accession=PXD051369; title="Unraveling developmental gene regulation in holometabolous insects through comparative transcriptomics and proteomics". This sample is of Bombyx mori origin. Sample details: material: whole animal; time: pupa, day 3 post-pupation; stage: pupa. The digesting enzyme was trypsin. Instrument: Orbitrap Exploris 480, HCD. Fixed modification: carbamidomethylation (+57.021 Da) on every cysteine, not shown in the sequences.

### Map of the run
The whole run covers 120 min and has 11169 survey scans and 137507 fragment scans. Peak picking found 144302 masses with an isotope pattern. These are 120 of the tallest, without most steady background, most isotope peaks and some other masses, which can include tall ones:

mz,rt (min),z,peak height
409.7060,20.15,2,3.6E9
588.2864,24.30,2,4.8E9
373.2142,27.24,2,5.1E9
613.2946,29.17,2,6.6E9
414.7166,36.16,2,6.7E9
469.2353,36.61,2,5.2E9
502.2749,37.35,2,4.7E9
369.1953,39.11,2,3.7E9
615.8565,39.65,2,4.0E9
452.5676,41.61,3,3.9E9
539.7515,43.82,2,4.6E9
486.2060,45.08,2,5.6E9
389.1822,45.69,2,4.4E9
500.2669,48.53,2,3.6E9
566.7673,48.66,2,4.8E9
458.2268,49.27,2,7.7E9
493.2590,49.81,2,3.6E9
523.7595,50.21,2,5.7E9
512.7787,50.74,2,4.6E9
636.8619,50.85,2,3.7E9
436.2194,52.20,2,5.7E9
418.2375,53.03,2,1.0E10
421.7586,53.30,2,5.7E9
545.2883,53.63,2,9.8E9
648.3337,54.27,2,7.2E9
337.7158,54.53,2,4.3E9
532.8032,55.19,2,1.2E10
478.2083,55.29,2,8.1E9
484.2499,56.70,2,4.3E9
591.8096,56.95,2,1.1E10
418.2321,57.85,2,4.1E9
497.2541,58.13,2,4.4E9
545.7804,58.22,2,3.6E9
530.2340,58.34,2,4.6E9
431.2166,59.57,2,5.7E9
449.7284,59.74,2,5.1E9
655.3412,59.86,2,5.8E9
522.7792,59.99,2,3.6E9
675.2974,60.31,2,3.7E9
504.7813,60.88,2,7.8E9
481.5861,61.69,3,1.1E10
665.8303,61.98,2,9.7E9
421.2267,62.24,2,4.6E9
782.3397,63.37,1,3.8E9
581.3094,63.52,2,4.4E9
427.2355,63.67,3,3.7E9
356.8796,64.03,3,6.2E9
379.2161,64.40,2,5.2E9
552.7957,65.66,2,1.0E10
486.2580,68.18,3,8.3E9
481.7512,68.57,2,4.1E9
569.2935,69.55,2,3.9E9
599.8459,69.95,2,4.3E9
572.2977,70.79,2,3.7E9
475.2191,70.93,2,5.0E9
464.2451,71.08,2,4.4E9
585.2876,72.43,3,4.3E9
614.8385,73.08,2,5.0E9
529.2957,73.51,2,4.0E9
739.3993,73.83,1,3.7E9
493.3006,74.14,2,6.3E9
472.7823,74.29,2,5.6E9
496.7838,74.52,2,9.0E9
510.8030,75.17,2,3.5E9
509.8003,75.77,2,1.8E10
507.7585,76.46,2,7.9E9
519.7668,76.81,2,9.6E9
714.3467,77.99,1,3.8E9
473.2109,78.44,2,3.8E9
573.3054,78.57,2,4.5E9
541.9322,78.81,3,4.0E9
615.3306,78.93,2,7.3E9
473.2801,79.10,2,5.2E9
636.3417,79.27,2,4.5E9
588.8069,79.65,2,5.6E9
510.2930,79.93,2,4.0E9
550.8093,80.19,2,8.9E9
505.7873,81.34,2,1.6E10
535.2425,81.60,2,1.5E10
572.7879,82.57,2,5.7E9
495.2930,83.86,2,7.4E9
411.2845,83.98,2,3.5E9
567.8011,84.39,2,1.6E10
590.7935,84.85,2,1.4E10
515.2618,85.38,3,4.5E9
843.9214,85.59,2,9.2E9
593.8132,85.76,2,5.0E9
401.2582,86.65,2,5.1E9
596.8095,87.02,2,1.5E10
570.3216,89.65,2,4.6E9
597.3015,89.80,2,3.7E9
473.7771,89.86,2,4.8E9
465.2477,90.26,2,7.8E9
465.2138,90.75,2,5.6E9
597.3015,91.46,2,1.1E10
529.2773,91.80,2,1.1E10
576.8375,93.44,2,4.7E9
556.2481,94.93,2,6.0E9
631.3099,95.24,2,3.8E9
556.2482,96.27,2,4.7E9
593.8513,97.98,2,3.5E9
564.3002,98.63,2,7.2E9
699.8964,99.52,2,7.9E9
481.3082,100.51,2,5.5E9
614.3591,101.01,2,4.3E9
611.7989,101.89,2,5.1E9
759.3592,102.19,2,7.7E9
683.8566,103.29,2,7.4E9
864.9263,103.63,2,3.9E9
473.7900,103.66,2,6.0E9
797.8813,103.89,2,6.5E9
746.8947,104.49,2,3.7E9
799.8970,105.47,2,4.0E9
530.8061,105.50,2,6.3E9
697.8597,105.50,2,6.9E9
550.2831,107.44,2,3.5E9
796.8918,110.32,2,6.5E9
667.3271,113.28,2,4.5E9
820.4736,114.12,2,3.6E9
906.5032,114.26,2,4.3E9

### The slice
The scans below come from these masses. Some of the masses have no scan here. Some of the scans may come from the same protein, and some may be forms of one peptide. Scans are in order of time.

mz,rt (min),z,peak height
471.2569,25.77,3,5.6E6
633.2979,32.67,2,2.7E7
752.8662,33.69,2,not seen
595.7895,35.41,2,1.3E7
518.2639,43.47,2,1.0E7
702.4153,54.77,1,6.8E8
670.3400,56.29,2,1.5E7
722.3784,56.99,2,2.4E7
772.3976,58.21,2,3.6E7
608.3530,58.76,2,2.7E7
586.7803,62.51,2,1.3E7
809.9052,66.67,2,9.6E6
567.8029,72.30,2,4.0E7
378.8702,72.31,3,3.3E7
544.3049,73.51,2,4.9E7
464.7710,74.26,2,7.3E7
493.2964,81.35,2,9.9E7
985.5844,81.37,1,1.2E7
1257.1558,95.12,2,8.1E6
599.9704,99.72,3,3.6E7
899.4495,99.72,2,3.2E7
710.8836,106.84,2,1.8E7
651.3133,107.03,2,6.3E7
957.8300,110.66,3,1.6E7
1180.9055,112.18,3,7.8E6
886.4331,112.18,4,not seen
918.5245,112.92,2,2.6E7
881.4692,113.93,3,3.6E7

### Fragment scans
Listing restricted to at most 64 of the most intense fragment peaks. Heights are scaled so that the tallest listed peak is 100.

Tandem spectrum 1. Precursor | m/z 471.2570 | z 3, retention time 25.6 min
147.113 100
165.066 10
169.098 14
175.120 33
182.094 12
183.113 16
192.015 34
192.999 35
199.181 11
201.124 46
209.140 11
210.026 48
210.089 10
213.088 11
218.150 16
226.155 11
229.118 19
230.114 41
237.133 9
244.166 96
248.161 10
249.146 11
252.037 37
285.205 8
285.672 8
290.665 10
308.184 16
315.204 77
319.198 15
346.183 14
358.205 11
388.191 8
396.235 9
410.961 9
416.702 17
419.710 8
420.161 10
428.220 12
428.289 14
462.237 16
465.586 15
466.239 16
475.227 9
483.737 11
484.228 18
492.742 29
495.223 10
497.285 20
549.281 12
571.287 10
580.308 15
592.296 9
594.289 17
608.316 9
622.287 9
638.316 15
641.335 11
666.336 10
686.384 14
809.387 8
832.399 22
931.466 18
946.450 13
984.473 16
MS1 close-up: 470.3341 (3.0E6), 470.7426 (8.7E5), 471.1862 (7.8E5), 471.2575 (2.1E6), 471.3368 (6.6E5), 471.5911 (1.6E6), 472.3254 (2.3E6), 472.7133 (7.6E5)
Assignments: 147.113: y1 +K | 218.150: y2 +A | 315.204: y3 +P | 428.289: y4 +I | 285.205: b2 +RK | 497.285: b4 +PD | 249.146: b4++ | 428.220: b7++ +TQE | 984.473: b8 +E | 492.742: b8++ | 549.281: b9++ +I | 201.124: y2-NH3 | 290.665: b5-H2O++ | 419.710: b7-NH3++ | 483.737: b8-H2O++ | 484.228: b8-NH3++ | 465.586: precursor-NH3+++
Putative peptide: RKPDTQEEIPAK
Chance of being right: 99%
Source protein: Enolase-phosphatase E1 (A0A8R2R8M9)

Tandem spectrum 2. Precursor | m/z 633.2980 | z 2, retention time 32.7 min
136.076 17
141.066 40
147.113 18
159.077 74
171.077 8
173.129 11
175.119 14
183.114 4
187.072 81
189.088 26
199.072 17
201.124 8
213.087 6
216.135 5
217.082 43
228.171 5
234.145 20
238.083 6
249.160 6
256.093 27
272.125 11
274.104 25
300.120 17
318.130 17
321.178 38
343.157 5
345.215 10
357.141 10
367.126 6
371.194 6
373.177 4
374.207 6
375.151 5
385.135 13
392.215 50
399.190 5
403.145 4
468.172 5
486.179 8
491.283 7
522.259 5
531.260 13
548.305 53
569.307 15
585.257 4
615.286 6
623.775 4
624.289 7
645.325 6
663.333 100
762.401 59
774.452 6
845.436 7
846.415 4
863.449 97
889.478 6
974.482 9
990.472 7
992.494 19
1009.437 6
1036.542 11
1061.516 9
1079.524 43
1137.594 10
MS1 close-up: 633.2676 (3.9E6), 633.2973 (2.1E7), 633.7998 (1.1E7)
Assignments: 147.113: y1 +K | 234.145: y2 +S | 321.178: y3 +S | 392.215: y4 +A | 491.283: y5 +V | 548.305: y6 +G | 663.333: y7 +D | 762.401: y8 +V | 863.449: y9 +T | 992.494: y10 +E | 1079.524: y11 +S | 187.072: b2 +GE | 274.104: b3 +S | 403.145: b4 +E | 216.135: y2-H2O | 374.207: y4-H2O | 645.325: y7-H2O | 845.436: y9-H2O | 846.415: y9-NH3 | 974.482: y10-H2O | 1061.516: y11-H2O | 531.260: y11-H2O++ | 256.093: b3-H2O | 385.135: b4-H2O | 486.179: b5-H2O | 585.257: b6-H2O | 159.077: a2 | 375.151: a4 | 624.289: precursor-H2O++ | 173.129: int TV-CO | 183.114: int TV-H2O | 189.088: int ES-CO | 199.072: int ES-H2O | 201.124: int TV | 217.082: int ES | 272.125: int VDG | 300.120: int SET-H2O | 318.130: int SET | 371.194: int VDGV
Putative peptide: GESETVDGVASSK
Chance of being right: 99%
Source protein: Enolase-phosphatase E1 (A0A8R2R8M9)

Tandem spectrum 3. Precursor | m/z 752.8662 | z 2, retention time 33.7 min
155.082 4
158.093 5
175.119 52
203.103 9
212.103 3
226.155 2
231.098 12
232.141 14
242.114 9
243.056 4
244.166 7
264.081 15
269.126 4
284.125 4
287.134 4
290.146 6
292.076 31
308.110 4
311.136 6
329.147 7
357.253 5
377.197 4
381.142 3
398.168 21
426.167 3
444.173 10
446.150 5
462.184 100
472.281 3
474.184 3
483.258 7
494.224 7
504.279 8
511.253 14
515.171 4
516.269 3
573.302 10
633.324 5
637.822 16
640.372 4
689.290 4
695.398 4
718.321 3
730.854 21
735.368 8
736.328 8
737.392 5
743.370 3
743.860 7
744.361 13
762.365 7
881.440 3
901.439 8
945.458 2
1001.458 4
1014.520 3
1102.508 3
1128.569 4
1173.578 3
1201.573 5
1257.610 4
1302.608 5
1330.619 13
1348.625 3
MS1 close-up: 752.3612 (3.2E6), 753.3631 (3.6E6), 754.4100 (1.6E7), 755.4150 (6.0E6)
Assignments: 175.119: y1 +R | 504.279: y4 +TVE | 633.324: y5 +E | 762.365: y6 +E | 573.302: y9++ +NIR | 637.822: y10++ +E | 231.098: b2 +TE | 474.184: b4 +EN | 743.370: b6 +IR | 1001.458: b8 +EE | 1102.508: b9 +T | 1201.573: b10 +V | 1330.619: b11 +E | 158.093: y1-NH3 | 287.134: y2-NH3 | 901.439: y7-NH3 | 1014.520: y8-NH3 | 1128.569: y9-NH3 | 1257.610: y10-NH3 | 203.103: a2 | 1173.578: a10 | 743.860: precursor-H2O++ | 744.361: precursor-NH3++
Putative peptide: TEENIREETVER
Chance of being right: 99%
Source protein: Enolase-phosphatase E1 (A0A8R2R8M9)

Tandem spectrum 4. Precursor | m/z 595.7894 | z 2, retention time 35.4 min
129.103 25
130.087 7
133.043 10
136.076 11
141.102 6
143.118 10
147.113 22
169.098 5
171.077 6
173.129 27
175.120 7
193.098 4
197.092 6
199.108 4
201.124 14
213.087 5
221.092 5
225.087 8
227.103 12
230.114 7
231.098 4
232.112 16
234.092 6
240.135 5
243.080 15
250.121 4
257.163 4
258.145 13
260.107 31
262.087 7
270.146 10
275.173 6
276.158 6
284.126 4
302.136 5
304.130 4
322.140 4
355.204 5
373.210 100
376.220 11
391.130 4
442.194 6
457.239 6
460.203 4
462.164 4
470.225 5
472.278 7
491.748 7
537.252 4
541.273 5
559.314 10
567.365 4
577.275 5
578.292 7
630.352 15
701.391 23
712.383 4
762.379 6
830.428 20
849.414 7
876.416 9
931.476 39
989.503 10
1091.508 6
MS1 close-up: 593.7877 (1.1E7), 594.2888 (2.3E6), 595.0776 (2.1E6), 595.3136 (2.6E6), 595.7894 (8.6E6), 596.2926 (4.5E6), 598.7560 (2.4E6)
Assignments: 147.113: y1 +K | 276.158: y2 +E | 373.210: y3 +P | 472.278: y4 +V | 559.314: y5 +S | 630.352: y6 +A | 701.391: y7 +A | 830.428: y8 +E | 931.476: y9 +T | 1091.508: y10 +C | 260.107: b2 +VC | 129.103: y1-H2O | 130.087: y1-NH3 | 258.145: y2-H2O | 457.239: y9-H2O++ | 537.252: y10-H2O++ | 232.112: a2 | 199.108: int PE-CO | 213.087: int TE-H2O | 227.103: int PE | 230.114: int AAS | 231.098: int TE | 234.092: int CT-CO | 262.087: int CT | 284.126: int TEA-H2O | 302.136: int TEA | 391.130: int CTE | 462.164: int CTEA | 133.043: C(cam) immonium
Putative peptide: VCTEAASVPEK
Chance of being right: 99%
Source protein: Enolase-phosphatase E1 (A0A8R2R8M9)

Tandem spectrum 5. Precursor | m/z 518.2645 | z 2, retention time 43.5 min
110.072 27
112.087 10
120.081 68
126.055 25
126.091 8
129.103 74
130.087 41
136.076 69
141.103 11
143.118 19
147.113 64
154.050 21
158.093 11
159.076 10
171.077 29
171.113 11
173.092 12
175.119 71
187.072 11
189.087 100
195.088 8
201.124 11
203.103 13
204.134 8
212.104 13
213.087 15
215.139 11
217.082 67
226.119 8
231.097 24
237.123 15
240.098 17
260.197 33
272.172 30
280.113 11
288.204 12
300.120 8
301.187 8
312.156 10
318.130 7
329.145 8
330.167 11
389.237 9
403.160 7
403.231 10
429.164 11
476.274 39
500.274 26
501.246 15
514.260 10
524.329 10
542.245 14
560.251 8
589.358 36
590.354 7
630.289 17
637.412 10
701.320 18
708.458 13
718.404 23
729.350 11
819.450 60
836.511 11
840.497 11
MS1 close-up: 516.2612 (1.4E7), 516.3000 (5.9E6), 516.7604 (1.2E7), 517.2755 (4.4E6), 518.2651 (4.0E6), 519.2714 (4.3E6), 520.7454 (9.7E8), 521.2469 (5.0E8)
Assignments: 147.113: y1 +K | 260.197: y2 +I | 389.237: y3 +E | 476.274: y4 +S | 589.358: y5 +I | 718.404: y6 +E | 819.450: y7 +T | 217.082: b2 +SE | 318.130: b3 +T | 560.251: b5 +EI | 129.103: y1-H2O | 130.087: y1-NH3 | 300.120: b3-H2O | 429.164: b4-H2O | 542.245: b5-H2O | 189.087: a2 | 312.156: int EIS-H2O | 330.167: int EIS
Putative peptide: SETEISEIK
Chance of being right: 99%
Source protein: Enolase-phosphatase E1 (A0A8R2R8M9)

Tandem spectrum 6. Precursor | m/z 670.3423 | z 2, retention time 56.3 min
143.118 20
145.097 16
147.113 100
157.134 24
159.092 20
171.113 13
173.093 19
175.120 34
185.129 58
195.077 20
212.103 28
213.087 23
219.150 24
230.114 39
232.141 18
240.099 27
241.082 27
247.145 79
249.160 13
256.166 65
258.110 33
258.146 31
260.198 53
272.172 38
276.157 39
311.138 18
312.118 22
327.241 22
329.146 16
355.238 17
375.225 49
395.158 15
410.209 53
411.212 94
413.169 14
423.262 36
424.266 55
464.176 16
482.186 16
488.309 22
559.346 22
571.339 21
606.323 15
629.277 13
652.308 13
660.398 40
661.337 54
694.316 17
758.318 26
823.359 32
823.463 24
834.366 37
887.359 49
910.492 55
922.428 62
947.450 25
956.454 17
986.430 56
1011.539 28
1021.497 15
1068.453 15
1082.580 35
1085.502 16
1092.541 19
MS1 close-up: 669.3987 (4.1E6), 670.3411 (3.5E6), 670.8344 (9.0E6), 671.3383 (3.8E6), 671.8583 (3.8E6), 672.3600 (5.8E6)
Assignments: 147.113: y1 +K | 276.157: y2 +E | 375.225: y3 +V | 488.309: y4 +I | 559.346: y5 +A | 660.398: y6 +T | 823.463: y7 +Y | 910.492: y8 +S | 1011.539: y9 +T | 1082.580: y10 +A | 258.110: b2 +QE | 329.146: b3 +A | 258.146: y2-H2O | 240.099: b2-H2O | 241.082: b2-NH3 | 311.138: b3-H2O | 312.118: b3-NH3 | 413.169: b4-NH3 | 834.366: b8-H2O | 947.450: b9-H2O | 230.114: a2 | 661.337: precursor-H2O++
Putative peptide: QEATSYTAIVEK
Chance of being right: 99%
Source protein: Enolase-phosphatase E1 (A0A8R2R8M9)
Likely co-fragmented peptide: LAAVVEESYM(ox)GR, 2+, precursor 670.83. Ions: 175.120: y1 | 185.129: b2 | 232.141: y2 | 256.166: b3 | 355.238: b4 | 629.277: y5 | 758.318: y6 | 887.359: y7 | 986.430: y8 | 1085.502: y9

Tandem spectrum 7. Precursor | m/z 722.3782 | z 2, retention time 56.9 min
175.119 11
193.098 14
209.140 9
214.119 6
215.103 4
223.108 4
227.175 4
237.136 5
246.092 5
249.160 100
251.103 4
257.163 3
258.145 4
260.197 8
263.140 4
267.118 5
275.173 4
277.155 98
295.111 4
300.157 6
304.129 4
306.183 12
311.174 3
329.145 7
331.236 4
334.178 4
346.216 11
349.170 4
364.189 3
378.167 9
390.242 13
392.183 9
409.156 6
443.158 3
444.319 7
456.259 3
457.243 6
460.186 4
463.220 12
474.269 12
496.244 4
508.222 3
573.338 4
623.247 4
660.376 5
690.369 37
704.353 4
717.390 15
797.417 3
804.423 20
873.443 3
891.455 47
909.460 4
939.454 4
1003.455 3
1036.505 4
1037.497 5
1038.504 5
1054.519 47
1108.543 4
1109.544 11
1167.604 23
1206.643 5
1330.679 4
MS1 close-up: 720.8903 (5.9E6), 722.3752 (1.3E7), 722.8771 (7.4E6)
Assignments: 275.173: y2 +QK | 474.269: y4 +QA | 573.338: y5 +V | 660.376: y6 +S | 717.390: y7 +G | 804.423: y8 +S | 891.455: y9 +S | 1054.519: y10 +Y | 1167.604: y11 +I | 1330.679: y12 +Y | 277.155: b2 +IY | 390.242: b3 +I | 257.163: y2-H2O | 258.145: y2-NH3 | 456.259: y4-H2O | 457.243: y4-NH3 | 873.443: y9-H2O | 1036.505: y10-H2O | 1037.497: y10-NH3 | 249.160: a2 | 223.108: int YS-CO | 251.103: int YS | 364.189: int IYS | 1038.504: y10-NH3 13C
Putative peptide: IYIYSSGSVQAQK
Chance of being right: 99%
Source protein: Enolase-phosphatase E1 (A0A8R2R8M9)

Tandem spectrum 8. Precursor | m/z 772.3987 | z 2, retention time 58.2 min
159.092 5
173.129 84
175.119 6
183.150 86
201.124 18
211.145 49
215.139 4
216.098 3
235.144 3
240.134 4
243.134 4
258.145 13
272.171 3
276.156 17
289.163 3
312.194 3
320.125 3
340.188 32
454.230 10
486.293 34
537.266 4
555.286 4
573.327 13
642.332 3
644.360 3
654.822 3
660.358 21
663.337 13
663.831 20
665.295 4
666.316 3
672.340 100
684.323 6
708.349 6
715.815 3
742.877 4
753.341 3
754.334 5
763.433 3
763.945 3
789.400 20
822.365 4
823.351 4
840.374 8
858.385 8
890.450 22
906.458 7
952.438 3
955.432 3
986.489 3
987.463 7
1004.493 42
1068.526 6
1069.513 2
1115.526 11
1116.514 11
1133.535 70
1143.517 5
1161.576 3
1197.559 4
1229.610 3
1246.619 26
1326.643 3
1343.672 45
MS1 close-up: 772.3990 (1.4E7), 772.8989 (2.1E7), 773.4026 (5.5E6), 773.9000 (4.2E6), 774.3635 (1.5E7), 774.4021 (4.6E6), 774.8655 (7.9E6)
Assignments: 276.156: y2 +EK | 486.293: y4 +PI | 573.327: y5 +S | 660.358: y6 +S | 789.400: y7 +E | 890.450: y8 +T | 1004.493: y9 +N | 1133.535: y10 +E | 1246.619: y11 +L | 1343.672: y12 +P | 672.340: y12++ | 201.124: b2 +TV | 258.145: y2-H2O | 986.489: y9-H2O | 987.463: y9-NH3 | 1115.526: y10-H2O | 1116.514: y10-NH3 | 1326.643: y12-NH3 | 663.337: y12-H2O++ | 663.831: y12-NH3++ | 173.129: a2 | 183.150: int PL-CO | 211.145: int PL | 215.139: int LE-CO | 216.098: int NT | 243.134: int LE | 340.188: int PLE | 454.230: int PLEN | 684.323: int PLENTE
Putative peptide: TVPLENTESSPIEK
Chance of being right: 99%
Source protein: Enolase-phosphatase E1 (A0A8R2R8M9)

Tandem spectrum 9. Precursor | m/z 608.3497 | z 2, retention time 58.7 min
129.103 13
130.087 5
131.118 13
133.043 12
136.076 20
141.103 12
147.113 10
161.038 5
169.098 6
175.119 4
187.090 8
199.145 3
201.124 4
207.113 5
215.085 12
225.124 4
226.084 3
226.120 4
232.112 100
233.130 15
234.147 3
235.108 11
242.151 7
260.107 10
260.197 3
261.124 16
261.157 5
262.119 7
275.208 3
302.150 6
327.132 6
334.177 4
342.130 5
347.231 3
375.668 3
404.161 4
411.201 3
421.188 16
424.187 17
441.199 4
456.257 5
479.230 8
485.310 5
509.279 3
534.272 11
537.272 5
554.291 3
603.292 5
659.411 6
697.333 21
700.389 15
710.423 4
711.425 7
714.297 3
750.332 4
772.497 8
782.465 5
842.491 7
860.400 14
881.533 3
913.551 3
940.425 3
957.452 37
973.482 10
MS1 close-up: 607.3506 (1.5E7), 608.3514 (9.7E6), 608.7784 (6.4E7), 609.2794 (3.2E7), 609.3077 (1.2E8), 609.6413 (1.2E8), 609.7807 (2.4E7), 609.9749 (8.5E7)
Assignments: 147.113: y1 +K | 275.208: y2 +K | 659.411: y6 | 772.497: y7 +I | 129.103: y1-H2O | 130.087: y1-NH3 | 226.084: b2-H2O | 327.132: b3-H2O
Putative peptide: ENTVIGDIVKK
Chance of being right: 90%
Source protein: Enolase-phosphatase E1 (A0A8R2R8M9)
Likely co-fragmented peptide: CVPYYLCNK, 2+, precursor 608.78. Ions: 260.107: b2 | 261.157: y2 | 421.188: y3 | 534.272: y4 | 697.333: y5 | 860.400: y6 | 957.452: y7

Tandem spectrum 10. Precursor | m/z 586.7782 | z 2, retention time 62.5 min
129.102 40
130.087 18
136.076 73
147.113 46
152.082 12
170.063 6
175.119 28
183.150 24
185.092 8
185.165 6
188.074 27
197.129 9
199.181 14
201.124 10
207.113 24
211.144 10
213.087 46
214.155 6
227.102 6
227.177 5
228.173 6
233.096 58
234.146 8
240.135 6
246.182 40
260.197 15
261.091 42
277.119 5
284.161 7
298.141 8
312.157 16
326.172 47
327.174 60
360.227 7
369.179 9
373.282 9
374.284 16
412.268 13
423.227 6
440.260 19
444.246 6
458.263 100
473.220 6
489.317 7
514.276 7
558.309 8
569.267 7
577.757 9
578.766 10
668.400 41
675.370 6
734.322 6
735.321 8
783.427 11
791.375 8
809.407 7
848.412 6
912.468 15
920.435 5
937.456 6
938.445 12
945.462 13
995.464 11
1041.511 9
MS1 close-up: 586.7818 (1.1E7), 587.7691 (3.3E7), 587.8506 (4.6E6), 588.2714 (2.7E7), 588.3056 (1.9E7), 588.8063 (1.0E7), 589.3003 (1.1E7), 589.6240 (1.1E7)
Assignments: 147.113: y1 +K | 246.182: y2 +V | 458.263: y4 +PD | 668.400: y6 +PI | 783.427: y7 +D | 912.468: y8 +E | 1041.511: y9 +E | 261.091: b2 +ME | 129.102: y1-H2O | 130.087: y1-NH3 | 228.173: y2-H2O | 233.096: a2 | 312.157: int PDV | 326.172: int DPI | 423.227: int DPIP
Putative peptide: MEEDPIPDVK
Chance of being right: 99%
Source protein: Enolase-phosphatase E1 (A0A8R2R8M9)

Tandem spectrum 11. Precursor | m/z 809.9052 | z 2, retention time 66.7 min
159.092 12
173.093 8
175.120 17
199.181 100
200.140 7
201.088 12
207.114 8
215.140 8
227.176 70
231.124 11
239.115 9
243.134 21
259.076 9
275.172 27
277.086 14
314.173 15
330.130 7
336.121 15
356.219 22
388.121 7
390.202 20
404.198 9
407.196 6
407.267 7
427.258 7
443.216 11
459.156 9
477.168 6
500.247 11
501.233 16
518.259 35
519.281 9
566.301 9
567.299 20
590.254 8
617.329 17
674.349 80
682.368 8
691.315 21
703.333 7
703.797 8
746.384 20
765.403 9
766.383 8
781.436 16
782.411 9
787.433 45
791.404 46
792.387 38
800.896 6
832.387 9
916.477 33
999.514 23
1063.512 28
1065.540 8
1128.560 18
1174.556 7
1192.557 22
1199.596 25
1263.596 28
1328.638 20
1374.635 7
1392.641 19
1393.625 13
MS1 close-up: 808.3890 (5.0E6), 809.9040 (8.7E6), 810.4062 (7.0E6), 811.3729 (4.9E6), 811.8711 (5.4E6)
Assignments: 275.172: y3 +GAK | 390.202: y4 +D | 518.259: y5 +Q | 617.329: y6 +V | 674.349: y7 +G | 787.433: y8 +L | 916.477: y9 +E | 1063.512: y10 +M(ox) | 1192.557: y11 +E | 1263.596: y12 +A | 1392.641: y13 +E | 227.176: b2 +IL | 356.219: b3 +E | 427.258: b4 +A | 703.333: b6 +EM(ox) | 832.387: b7 +E | 200.140: y2-H2O | 500.247: y5-H2O | 501.233: y5-NH3 | 999.514: y10-CH4SO | 1128.560: y11-CH4SO | 1174.556: y11-H2O | 1199.596: y12-CH4SO | 1328.638: y13-CH4SO | 1374.635: y13-H2O | 199.181: a2 | 800.896: precursor-H2O++ | 173.093: int EA-CO | 201.088: int EA | 215.140: int LE-CO | 243.134: int LE | 259.076: int EM(ox)-H2O | 277.086: int EM(ox) | 314.173: int LEA | 330.130: int EAE | 443.216: int LEAE | 477.168: int EAEM(ox)
Putative peptide: ILEAEM(ox)ELGVQDGAK
Chance of being right: 99%
Source protein: Enolase-phosphatase E1 (A0A8R2R8M9)

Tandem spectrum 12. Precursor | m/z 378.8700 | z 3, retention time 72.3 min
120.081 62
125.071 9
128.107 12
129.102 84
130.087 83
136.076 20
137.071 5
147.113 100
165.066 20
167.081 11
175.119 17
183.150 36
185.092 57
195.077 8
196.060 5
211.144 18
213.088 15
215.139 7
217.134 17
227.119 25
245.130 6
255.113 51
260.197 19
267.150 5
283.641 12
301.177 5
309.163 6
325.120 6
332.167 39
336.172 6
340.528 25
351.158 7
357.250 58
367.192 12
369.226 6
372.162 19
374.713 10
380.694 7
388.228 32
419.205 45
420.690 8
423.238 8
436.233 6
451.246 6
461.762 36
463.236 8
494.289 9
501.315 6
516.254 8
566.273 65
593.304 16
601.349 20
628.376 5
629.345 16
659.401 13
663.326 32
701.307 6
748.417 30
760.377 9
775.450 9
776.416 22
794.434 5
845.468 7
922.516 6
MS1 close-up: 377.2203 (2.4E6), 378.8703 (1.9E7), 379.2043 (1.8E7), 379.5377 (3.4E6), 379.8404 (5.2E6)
Assignments: 147.113: y1 +K | 260.197: y2 +I | 357.250: y3 +P | 628.376: y5 +RD | 775.450: y6 +F | 388.228: y6++ | 922.516: y7 +F | 461.762: y7++ | 340.528: y8+++ +P | 213.088: b2 +DP | 663.326: b5 +FFR | 332.167: b5++ | 129.102: y1-H2O | 130.087: y1-NH3 | 195.077: b2-H2O | 185.092: a2 | 183.150: int PI-CO | 211.144: int PI | 217.134: int PF-CO | 245.130: int PF | 419.205: int FRD | 451.246: int FFR | 516.254: int FRDP | 566.273: int FFRD | 760.377: int PFFRDP | 120.081: F immonium
Putative peptide: DPFFRDPIK
Chance of being right: 99%
Source protein: 19.5 kDa heat shock protein (D2J4T8)

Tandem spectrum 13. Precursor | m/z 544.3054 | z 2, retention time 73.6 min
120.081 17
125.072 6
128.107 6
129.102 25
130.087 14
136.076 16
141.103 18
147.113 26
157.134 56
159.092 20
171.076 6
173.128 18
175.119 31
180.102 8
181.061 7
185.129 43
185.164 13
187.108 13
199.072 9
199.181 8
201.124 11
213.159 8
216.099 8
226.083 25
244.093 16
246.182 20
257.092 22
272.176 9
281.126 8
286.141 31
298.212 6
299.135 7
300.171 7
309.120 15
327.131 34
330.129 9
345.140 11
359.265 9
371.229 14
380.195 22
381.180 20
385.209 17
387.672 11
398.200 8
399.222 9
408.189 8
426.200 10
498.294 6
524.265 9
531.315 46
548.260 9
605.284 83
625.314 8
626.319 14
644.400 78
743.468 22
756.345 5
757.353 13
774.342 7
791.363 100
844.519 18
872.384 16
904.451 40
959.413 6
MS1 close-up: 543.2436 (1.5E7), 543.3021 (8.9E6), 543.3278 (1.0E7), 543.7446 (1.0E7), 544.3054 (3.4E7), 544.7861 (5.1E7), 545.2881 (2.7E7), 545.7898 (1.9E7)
Compared with scan 9, this peptide measures about 128.09 Da lighter. Shared peaks include scan 9's y1. Shifted by that mass: that scan's y6 to 531.315 (y5 here), y7 to 644.400 (y6 here).
Assignments: 147.113: y1 +K | 246.182: y2 +V | 359.265: y3 +I | 531.315: y5 +GD | 644.400: y6 +I | 743.468: y7 +V | 844.519: y8 +T | 244.093: b2 +EN | 345.140: b3 +T | 129.102: y1-H2O | 130.087: y1-NH3 | 226.083: b2-H2O | 327.131: b3-H2O | 426.200: b4-H2O | 216.099: a2 | 286.141: int IGD | 371.229: int TVIG | 385.209: int VIGD | 399.222: int IGDI
Putative peptide: ENTVIGDIVK
Chance of being right: 99%
Source protein: Enolase-phosphatase E1 (A0A8R2R8M9)

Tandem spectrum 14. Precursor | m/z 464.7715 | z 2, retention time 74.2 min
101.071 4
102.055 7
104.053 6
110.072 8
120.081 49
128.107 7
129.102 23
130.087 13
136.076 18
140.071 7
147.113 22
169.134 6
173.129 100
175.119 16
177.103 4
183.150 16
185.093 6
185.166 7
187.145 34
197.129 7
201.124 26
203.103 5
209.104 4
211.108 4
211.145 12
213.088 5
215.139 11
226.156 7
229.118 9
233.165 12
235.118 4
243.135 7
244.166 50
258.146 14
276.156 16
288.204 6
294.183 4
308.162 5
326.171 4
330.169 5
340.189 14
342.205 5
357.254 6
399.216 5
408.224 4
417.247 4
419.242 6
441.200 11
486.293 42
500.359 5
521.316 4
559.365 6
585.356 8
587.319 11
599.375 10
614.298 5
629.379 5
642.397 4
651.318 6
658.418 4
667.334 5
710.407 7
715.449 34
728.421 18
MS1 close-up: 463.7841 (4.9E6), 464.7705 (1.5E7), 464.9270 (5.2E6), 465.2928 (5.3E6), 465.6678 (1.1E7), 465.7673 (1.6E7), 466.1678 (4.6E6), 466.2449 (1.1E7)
Assignments: 147.113: y1 +K | 276.156: y2 +E | 486.293: y4 +PI | 599.375: y5 +L | 728.421: y6 +E | 201.124: b2 +SL | 330.169: b3 +E | 129.102: y1-H2O | 130.087: y1-NH3 | 258.146: y2-H2O | 710.407: y6-H2O | 173.129: a2 | 340.189: int ELP | 102.055: E immonium
Putative peptide: SLELPIEK
Chance of being right: 98%
Source protein: Enolase-phosphatase E1 (A0A8R2R8M9)

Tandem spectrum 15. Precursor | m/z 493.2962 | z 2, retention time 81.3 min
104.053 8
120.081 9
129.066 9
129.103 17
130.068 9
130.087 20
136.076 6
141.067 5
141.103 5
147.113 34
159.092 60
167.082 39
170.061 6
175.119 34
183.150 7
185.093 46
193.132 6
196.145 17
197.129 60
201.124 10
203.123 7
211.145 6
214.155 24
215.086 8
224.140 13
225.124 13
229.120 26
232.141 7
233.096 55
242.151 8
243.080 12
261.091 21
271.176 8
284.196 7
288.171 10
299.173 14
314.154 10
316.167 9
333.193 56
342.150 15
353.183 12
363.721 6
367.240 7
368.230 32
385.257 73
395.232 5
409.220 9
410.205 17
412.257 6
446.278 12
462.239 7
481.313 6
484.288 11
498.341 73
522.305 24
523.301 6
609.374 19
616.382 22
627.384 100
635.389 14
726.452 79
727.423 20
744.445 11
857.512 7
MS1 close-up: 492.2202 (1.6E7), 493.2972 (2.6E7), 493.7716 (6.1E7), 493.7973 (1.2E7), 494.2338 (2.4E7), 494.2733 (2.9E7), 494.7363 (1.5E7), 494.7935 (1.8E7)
Assignments: 147.113: y1 +K | 333.193: y2 +W | 446.278: y3 +I | 616.382: y5 +GL | 744.445: y6 +Q | 857.512: y7 +L | 242.151: b2 +QL | 129.103: y1-H2O | 130.087: y1-NH3 | 316.167: y2-NH3 | 727.423: y6-NH3 | 224.140: b2-H2O | 225.124: b2-NH3 | 353.183: b3-NH3 | 409.220: b4-H2O | 410.205: b4-NH3 | 522.305: b5-H2O | 635.389: b6-H2O | 214.155: a2 | 484.288: precursor-H2O++ | 284.196: int GLI | 299.173: int LQG | 412.257: int LQGL | 159.092: W immonium
Putative peptide: QLQGLIWK
Chance of being right: 99%
Source protein: Enolase-phosphatase E1 (A0A8R2R8M9)

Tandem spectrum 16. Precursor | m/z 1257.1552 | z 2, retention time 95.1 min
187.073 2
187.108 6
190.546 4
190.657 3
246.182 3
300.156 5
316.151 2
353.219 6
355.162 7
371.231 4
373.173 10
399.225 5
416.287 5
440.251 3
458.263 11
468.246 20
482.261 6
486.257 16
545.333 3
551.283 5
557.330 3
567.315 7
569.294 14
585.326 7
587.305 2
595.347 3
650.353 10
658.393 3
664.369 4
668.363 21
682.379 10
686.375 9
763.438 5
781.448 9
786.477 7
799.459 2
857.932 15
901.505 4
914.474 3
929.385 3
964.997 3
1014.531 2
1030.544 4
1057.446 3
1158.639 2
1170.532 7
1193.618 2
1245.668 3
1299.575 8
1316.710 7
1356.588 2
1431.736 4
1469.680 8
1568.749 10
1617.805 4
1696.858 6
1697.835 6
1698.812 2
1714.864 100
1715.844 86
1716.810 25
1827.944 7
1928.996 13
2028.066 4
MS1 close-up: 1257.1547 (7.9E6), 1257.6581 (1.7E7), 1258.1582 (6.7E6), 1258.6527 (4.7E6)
Assignments: 246.182: y2 +VK | 416.287: y4 +GL | 545.333: y5 +E | 786.477: y7 +QI | 901.505: y8 +D | 1030.544: y9 +E | 1158.639: y10 +K | 1245.668: y11 +S | 1316.710: y12 +A | 1431.736: y13 +D | 1617.805: y15 +GE | 1714.864: y16 +P | 857.932: y16++ | 1827.944: y17 +I | 914.474: y17++ | 1928.996: y18 +T | 964.997: y18++ | 2028.066: y19 +V | 1014.531: y19++ | 187.108: b2 +SV | 316.151: b3 +E | 373.173: b4 +G | 486.257: b5 +L | 585.326: b6 +V | 686.375: b7 +T | 799.459: b8 +I | 1696.858: y16-H2O | 1697.835: y16-NH3 | 355.162: b4-H2O | 468.246: b5-H2O | 567.315: b6-H2O | 668.363: b7-H2O | 781.448: b8-H2O | 458.263: a5 | 557.330: a6 | 187.073: int EG | 300.156: int EGL | 371.231: int GLVT | 399.225: int VEGL
Putative peptide: SVEGLVTIPGEDASKEDQIEGLVK
Chance of being right: 99%
Source protein: Enolase-phosphatase E1 (A0A8R2R8M9)

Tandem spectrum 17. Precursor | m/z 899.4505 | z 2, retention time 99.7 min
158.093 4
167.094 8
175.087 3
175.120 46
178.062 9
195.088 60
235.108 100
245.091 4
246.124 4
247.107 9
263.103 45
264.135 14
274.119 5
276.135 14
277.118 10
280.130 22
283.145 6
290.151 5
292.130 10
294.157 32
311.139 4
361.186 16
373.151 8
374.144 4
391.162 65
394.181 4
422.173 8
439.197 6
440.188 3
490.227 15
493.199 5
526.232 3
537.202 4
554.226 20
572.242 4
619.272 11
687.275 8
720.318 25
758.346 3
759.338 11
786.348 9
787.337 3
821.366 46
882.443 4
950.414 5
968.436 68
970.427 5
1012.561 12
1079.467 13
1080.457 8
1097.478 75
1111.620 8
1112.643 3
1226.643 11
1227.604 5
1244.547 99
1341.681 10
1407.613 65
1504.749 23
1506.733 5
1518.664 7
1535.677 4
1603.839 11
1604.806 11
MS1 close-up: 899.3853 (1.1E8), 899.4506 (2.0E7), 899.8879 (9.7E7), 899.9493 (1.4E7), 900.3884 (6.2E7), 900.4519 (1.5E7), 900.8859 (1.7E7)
Assignments: 175.120: y1 +R | 1012.561: y8 | 1111.620: y9 +V | 1341.681: y11 +DD | 1504.749: y12 +Y | 195.088: b2 +GH | 294.157: b3 +V | 572.242: b5 +YD | 687.275: b6 +D | 786.348: b7 +V | 158.093: y1-NH3 | 882.443: y7-NH3 | 167.094: a2 | 758.346: a7
Putative peptide: GHVYDDVLPALEQWR
Chance of being right: 99%
Source protein: Enolase-phosphatase E1 (A0A8R2R8M9)
Likely co-fragmented peptide: DFQYFEFTTEEADR, 2+, precursor 899.38. Ions: 263.103: b2 | 361.186: y3 | 391.162: b3 | 490.227: y4 | 554.226: b4 | 619.272: y5 | 720.318: y6 | 821.366: y7 | 968.436: y8 | 1097.478: y9 | 1244.547: y10 | 1407.613: y11 | 1535.677: y12

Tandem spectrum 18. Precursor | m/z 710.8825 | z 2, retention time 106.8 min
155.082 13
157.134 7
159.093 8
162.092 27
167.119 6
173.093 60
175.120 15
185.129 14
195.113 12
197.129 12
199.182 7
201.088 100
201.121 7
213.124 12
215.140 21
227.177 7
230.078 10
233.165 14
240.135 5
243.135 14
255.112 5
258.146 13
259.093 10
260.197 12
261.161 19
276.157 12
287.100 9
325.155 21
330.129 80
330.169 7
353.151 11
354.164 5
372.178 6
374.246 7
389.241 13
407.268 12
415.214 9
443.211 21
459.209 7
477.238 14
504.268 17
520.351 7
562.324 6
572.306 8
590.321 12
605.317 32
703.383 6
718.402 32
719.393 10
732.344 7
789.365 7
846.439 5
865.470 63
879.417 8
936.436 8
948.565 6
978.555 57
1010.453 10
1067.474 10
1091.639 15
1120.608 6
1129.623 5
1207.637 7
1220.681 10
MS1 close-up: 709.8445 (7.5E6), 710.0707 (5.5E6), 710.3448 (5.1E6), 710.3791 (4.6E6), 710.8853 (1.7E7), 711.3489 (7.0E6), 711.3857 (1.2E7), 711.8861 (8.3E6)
Assignments: 276.157: y2 +EK | 389.241: y3 +I | 504.268: y4 +D | 605.317: y5 +T | 718.402: y6 +L | 865.470: y7 +F | 978.555: y8 +L | 1091.639: y9 +I | 1220.681: y10 +E | 201.088: b2 +AE | 330.129: b3 +E | 443.211: b4 +I | 258.146: y2-H2O | 173.093: a2 | 197.129: int LT-H2O | 199.182: int IL-CO | 215.140: int LT | 227.177: int IL | 233.165: int LF-CO | 243.135: int EI | 259.093: int EE | 261.161: int LF | 330.169: int LTD | 372.178: int EEI | 374.246: int ILF | 459.209: int TDIE | 477.238: int FLTD
Putative peptide: AEEILFLTDIEK
Chance of being right: 99%
Source protein: Enolase-phosphatase E1 (A0A8R2R8M9)

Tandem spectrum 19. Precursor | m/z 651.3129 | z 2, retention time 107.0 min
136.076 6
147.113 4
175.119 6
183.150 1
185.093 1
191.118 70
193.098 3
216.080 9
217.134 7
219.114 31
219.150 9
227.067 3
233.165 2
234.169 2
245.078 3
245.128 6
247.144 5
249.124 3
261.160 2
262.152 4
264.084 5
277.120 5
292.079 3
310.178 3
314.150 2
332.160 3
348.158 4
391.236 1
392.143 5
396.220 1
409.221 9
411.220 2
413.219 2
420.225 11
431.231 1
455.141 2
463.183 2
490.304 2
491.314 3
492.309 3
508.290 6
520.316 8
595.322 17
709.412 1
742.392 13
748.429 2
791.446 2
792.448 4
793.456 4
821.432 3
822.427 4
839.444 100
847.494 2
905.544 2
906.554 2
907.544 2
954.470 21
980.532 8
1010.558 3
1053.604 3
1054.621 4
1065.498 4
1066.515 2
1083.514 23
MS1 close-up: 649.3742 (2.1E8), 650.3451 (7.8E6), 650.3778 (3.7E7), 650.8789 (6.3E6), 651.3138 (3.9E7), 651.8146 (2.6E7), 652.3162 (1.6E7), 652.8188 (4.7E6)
Assignments: 175.119: y1 +R | 262.152: y2 +S | 409.221: y3 +F | 508.290: y4 +V | 595.322: y5 +S | 742.392: y6 +F | 839.444: y7 +P | 420.225: y7++ | 954.470: y8 +D | 1083.514: y9 +E | 219.114: b2 +AF | 348.158: b3 +E | 463.183: b4 +D | 245.128: y2-NH3 | 821.432: y7-H2O | 411.220: y7-H2O++ | 1065.498: y9-H2O | 191.118: a2 | 219.150: int VF-CO | 227.067: int ED-H2O | 245.078: int ED | 247.144: int VF | 249.124: int FE-CO | 277.120: int FE | 314.150: int PFS-H2O | 332.160: int PFS | 392.143: int FED | 431.231: int PFSV
Putative peptide: AFEDPFSVFSR
Chance of being right: 99%
Source protein: 19.5 kDa heat shock protein (D2J4T8)

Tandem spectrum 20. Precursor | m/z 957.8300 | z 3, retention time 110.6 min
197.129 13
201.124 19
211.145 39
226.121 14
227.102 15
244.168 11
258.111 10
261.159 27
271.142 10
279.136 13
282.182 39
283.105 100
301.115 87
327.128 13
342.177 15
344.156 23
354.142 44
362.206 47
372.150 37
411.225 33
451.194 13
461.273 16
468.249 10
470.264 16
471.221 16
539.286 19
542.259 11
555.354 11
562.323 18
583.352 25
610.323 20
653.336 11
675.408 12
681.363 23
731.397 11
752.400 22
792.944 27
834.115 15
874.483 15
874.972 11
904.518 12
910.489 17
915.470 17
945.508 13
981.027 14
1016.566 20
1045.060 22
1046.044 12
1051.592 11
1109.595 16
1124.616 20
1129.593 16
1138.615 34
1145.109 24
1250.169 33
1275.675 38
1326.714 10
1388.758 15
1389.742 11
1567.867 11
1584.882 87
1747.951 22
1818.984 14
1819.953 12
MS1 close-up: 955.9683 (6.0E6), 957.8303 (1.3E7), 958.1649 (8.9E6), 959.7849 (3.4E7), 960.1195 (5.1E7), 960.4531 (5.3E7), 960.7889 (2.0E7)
Assignments: 261.159: y2 +NK | 362.206: y3 +T | 461.273: y4 +V | 562.323: y5 +T | 675.408: y6 +L | 904.518: y8 +TQ | 1051.592: y9 +F | 1138.615: y10 +S | 1275.675: y11 +H | 1388.758: y12 +L | 1584.882: y14 +PV | 792.944: y14++ | 1747.951: y15 +Y | 874.483: y15++ | 1818.984: y16 +A | 945.508: y17++ +A | 981.027: y18++ +A | 1016.566: y19++ +A | 1045.060: y20++ +G | 1109.595: y21++ +E | 1145.109: y22++ +A | 1250.169: y24++ +PL | 301.115: b3 +EGN | 372.150: b4 +A | 653.336: b7 +PLA | 1567.867: y14-NH3 | 283.105: b3-H2O | 354.142: b4-H2O | 451.194: b5-H2O | 344.156: a4 | 197.129: int PV | 201.124: int TV | 211.145: int PL | 258.111: int AEG | 271.142: int GAAA | 282.182: int APL | 411.225: int PLAE | 468.249: int PLAEG | 539.286: int PLAEGA
Putative peptide: EGNAPLAEGAAAAYPVLHSFTQLTVTNK with an M+1 precursor
Chance of being right: 99%
Source protein: Enolase-phosphatase E1 (A0A8R2R8M9)

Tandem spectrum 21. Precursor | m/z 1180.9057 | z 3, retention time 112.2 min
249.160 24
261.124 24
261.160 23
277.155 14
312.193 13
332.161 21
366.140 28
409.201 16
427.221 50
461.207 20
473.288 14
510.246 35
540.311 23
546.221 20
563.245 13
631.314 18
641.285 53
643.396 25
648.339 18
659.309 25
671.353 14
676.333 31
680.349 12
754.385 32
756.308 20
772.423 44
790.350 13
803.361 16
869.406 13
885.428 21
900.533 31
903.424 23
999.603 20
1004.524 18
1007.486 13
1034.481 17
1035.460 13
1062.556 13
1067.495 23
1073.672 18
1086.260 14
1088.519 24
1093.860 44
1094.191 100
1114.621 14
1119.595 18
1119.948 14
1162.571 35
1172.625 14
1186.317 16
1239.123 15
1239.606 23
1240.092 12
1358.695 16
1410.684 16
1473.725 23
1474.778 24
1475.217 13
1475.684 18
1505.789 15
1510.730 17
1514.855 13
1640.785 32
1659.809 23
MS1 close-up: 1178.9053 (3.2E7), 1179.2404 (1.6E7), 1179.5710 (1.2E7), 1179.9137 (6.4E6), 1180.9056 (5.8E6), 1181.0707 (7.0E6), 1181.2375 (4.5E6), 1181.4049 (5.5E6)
Assignments: 473.288: y4 | 643.396: y6 +AV | 772.423: y7 +E | 900.533: y8 +K | 999.603: y9 +V | 1114.621: y10 +D | 1358.695: y12 +DE | 1473.725: y13 +D | 1659.809: y14 +W | 1239.123: y21++ | 1410.684: y24++ +EN(deam)V | 1475.217: y25++ +E | 1510.730: y26++ +A | 1640.785: y28++ +PY | 1094.191: y28+++ | 261.160: b2 +LF | 1034.481: b17++ | 671.353: y12-NH3++ | 885.428: y15-H2O++ | 332.161: int PYA | 461.207: int PYAE
Putative peptide: LFPYAEEN(deam)VKDFLDAQWDDEDVKEAVNALR
Chance of being right: 55%
Not ruled out: LFPYAEENVKDFLDAQ(deam)WDDEDVKEAVNALR - 10%; something else - 35%
Source protein: Enolase-phosphatase E1 (A0A8R2R8M9), if the peptide is right

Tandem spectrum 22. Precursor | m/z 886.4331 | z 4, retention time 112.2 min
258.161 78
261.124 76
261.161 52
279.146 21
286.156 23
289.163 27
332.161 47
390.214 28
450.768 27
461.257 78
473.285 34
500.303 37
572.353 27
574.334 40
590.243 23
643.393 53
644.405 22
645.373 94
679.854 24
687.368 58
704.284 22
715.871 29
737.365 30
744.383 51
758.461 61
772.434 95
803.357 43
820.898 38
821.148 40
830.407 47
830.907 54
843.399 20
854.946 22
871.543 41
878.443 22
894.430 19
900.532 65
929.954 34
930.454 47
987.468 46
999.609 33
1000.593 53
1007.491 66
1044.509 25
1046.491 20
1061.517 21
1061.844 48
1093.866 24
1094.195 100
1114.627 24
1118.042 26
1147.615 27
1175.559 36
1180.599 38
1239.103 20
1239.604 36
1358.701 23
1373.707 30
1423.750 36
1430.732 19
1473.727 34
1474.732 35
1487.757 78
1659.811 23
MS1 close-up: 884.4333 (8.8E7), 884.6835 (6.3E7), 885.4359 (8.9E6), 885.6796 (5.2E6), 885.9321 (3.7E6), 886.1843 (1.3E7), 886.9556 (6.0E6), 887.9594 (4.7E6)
Assignments: 473.285: y4 | 572.353: y5 +V | 643.393: y6 +A | 772.434: y7 +E | 900.532: y8 +K | 450.768: y8++ | 999.609: y9 +V | 500.303: y9++ | 1114.627: y10 +D | 1358.701: y12 +DE | 679.854: y12++ | 1473.727: y13 +D | 737.365: y13++ | 1659.811: y14 +W | 830.407: y14++ | 894.430: y15++ +Q | 929.954: y16++ +A | 987.468: y17++ +D | 1239.103: y21++ | 1061.517: y27+++ | 1093.866: y28+++ +P | 261.161: b2 +LF | 1046.491: b9-NH3 | 332.161: int PYA | 830.907: y14++ 13C | 930.454: y16++ 13C | 1061.844: y27+++ 13C | 1094.195: y28+++ 13C | 1239.604: y21++ 13C | 1474.732: y13 13C
Putative peptide: LFPYAEENVKDFLDAQWDDEDVKEAVNALR with an M+3 precursor
Chance of being right: 95%
Source protein: Enolase-phosphatase E1 (A0A8R2R8M9)

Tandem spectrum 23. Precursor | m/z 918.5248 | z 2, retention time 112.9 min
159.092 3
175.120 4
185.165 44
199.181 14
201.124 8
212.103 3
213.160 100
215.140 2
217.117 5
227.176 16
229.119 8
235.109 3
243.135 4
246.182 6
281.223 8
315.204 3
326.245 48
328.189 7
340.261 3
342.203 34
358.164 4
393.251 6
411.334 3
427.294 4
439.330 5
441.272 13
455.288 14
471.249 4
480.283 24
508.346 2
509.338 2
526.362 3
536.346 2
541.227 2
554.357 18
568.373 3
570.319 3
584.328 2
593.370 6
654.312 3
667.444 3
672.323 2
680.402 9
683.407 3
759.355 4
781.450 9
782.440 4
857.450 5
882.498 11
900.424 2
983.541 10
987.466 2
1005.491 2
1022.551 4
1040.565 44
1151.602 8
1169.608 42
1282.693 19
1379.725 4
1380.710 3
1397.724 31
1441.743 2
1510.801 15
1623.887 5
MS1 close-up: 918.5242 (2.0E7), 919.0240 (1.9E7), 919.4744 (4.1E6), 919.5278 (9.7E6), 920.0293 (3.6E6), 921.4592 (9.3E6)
Assignments: 246.182: y2 +VK | 393.251: y3 +F | 480.283: y4 +S | 593.370: y5 +I | 680.402: y6 +S | 781.450: y7 +T | 882.498: y8 +T | 983.541: y9 +T | 1040.565: y10 +G | 1169.608: y11 +E | 1282.693: y12 +I | 1397.724: y13 +D | 1510.801: y14 +L | 1623.887: y15 +L | 213.160: b2 +VL | 326.245: b3 +L | 439.330: b4 +L | 554.357: b5 +D | 667.444: b6 +I | 1022.551: y10-H2O | 1151.602: y11-H2O | 536.346: b5-H2O | 185.165: a2 | 411.334: a4 | 526.362: a5 | 199.181: int LL-CO | 201.124: int SI | 215.140: int IE-CO | 227.176: int LL | 229.119: int LD | 235.109: int SF | 243.135: int IE | 340.261: int LLL | 342.203: int LLD | 358.164: int DIE | 455.288: int LLLD | 471.249: int LDIE
Putative peptide: VLLLDIEGTTTSISFVK
Chance of being right: 99%
Source protein: Enolase-phosphatase E1 (A0A8R2R8M9)

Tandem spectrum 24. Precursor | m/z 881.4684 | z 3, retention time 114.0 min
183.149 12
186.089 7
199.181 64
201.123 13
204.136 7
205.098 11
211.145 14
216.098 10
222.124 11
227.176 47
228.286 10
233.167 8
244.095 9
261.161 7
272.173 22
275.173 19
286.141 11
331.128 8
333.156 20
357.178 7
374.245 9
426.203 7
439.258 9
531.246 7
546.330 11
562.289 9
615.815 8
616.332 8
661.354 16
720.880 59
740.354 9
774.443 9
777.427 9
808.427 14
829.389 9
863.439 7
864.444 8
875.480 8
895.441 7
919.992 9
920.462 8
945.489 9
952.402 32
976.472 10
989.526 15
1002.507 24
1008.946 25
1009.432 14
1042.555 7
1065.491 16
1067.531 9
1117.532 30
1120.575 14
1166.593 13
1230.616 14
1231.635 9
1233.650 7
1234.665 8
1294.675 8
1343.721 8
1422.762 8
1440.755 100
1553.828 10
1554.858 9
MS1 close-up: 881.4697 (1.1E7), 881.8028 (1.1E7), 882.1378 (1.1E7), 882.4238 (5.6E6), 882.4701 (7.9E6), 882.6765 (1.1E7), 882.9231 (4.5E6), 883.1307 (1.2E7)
Assignments: 275.173: y3 +GAK | 546.330: y6 +TAV | 661.354: y7 +D | 808.427: y8 +F | 945.489: y9 +H | 1002.507: y10 +G | 1117.532: y11 +D | 1230.616: y12 +I | 615.815: y12++ | 1343.721: y13 +L | 1440.755: y14 +P | 720.880: y14++ | 1553.828: y15 +L | 777.427: y15++ | 919.992: y18++ +GDL | 1042.555: y21++ +SSA | 227.176: b2 +LL | 374.245: b3 +F | 976.472: b10 | 201.123: y2-NH3 | 1422.762: y14-H2O | 199.181: a2 | 875.480: precursor-H2O+++ | 183.149: int LP-CO | 186.089: int GQ | 205.098: int FG | 211.145: int LP | 216.098: int QS | 233.167: int LF-CO | 244.095: int AGD | 261.161: int LF | 286.141: int GDL | 331.128: int SAGD | 333.156: int FGQ | 357.178: int AGDL | 439.258: int DLLP
Putative peptide: LLFGQSSAGDLLPLIDGHFDTAVGAK
Chance of being right: 99%
Source protein: Enolase-phosphatase E1 (A0A8R2R8M9)

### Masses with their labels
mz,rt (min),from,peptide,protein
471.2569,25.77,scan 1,RKPDTQEEIPAK,Enolase-phosphatase E1 (A0A8R2R8M9)
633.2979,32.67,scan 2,GESETVDGVASSK,Enolase-phosphatase E1 (A0A8R2R8M9)
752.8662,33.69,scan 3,TEENIREETVER,Enolase-phosphatase E1 (A0A8R2R8M9)
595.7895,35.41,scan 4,VCTEAASVPEK,Enolase-phosphatase E1 (A0A8R2R8M9)
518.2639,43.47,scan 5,SETEISEIK,Enolase-phosphatase E1 (A0A8R2R8M9)
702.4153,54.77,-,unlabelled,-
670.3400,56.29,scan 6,QEATSYTAIVEK,Enolase-phosphatase E1 (A0A8R2R8M9)
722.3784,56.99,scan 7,IYIYSSGSVQAQK,Enolase-phosphatase E1 (A0A8R2R8M9)
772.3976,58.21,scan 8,TVPLENTESSPIEK,Enolase-phosphatase E1 (A0A8R2R8M9)
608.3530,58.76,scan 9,ENTVIGDIVKK,Enolase-phosphatase E1 (A0A8R2R8M9)
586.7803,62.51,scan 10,MEEDPIPDVK,Enolase-phosphatase E1 (A0A8R2R8M9)
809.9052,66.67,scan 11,ILEAEM(ox)ELGVQDGAK,Enolase-phosphatase E1 (A0A8R2R8M9)
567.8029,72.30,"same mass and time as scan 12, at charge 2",DPFFRDPIK,19.5 kDa heat shock protein (D2J4T8)
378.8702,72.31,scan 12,DPFFRDPIK,19.5 kDa heat shock protein (D2J4T8)
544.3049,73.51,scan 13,ENTVIGDIVK,Enolase-phosphatase E1 (A0A8R2R8M9)
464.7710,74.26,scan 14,SLELPIEK,Enolase-phosphatase E1 (A0A8R2R8M9)
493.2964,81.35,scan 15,QLQGLIWK,Enolase-phosphatase E1 (A0A8R2R8M9)
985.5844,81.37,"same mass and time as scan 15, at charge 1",QLQGLIWK,Enolase-phosphatase E1 (A0A8R2R8M9)
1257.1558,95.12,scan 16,SVEGLVTIPGEDASKEDQIEGLVK,Enolase-phosphatase E1 (A0A8R2R8M9)
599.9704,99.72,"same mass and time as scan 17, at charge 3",GHVYDDVLPALEQWR,Enolase-phosphatase E1 (A0A8R2R8M9)
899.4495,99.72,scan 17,GHVYDDVLPALEQWR,Enolase-phosphatase E1 (A0A8R2R8M9)
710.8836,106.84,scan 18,AEEILFLTDIEK,Enolase-phosphatase E1 (A0A8R2R8M9)
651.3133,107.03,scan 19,AFEDPFSVFSR,19.5 kDa heat shock protein (D2J4T8)
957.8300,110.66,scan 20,EGNAPLAEGAAAAYPVLHSFTQLTVTNK with an M+1 precursor,Enolase-phosphatase E1 (A0A8R2R8M9)
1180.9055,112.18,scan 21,LFPYAEEN(deam)VKDFLDAQWDDEDVKEAVNALR (uncertain),"Enolase-phosphatase E1 (A0A8R2R8M9), if the peptide is right"
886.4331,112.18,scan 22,LFPYAEENVKDFLDAQWDDEDVKEAVNALR with an M+3 precursor,Enolase-phosphatase E1 (A0A8R2R8M9)
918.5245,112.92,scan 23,VLLLDIEGTTTSISFVK,Enolase-phosphatase E1 (A0A8R2R8M9)
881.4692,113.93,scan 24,LLFGQSSAGDLLPLIDGHFDTAVGAK,Enolase-phosphatase E1 (A0A8R2R8M9)

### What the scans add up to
- Scans 1, 2, 3, 4, 5, 6, 7, 8, 9, 10, 11, 13, 14, 15, 16, 17, 18, 20, 22, 23 and 24: 21 peptides of Enolase-phosphatase E1 (A0A8R2R8M9). These scans cover residues 1429-1439, 1442-1458, 1461-1490, 1500-1523, 1540-1547, 1557-1571, 1578-1628, 1633-1644, 1662-1701, 1803-1831, 1931-1958, 1986-1999, 2026-2037 and 2204-2212 of its 2232 residues. Scan 21 may belong here too.
- Scans 12 and 19: 2 peptides of 19.5 kDa heat shock protein (D2J4T8). These scans cover residues 23-42 of its 167 residues.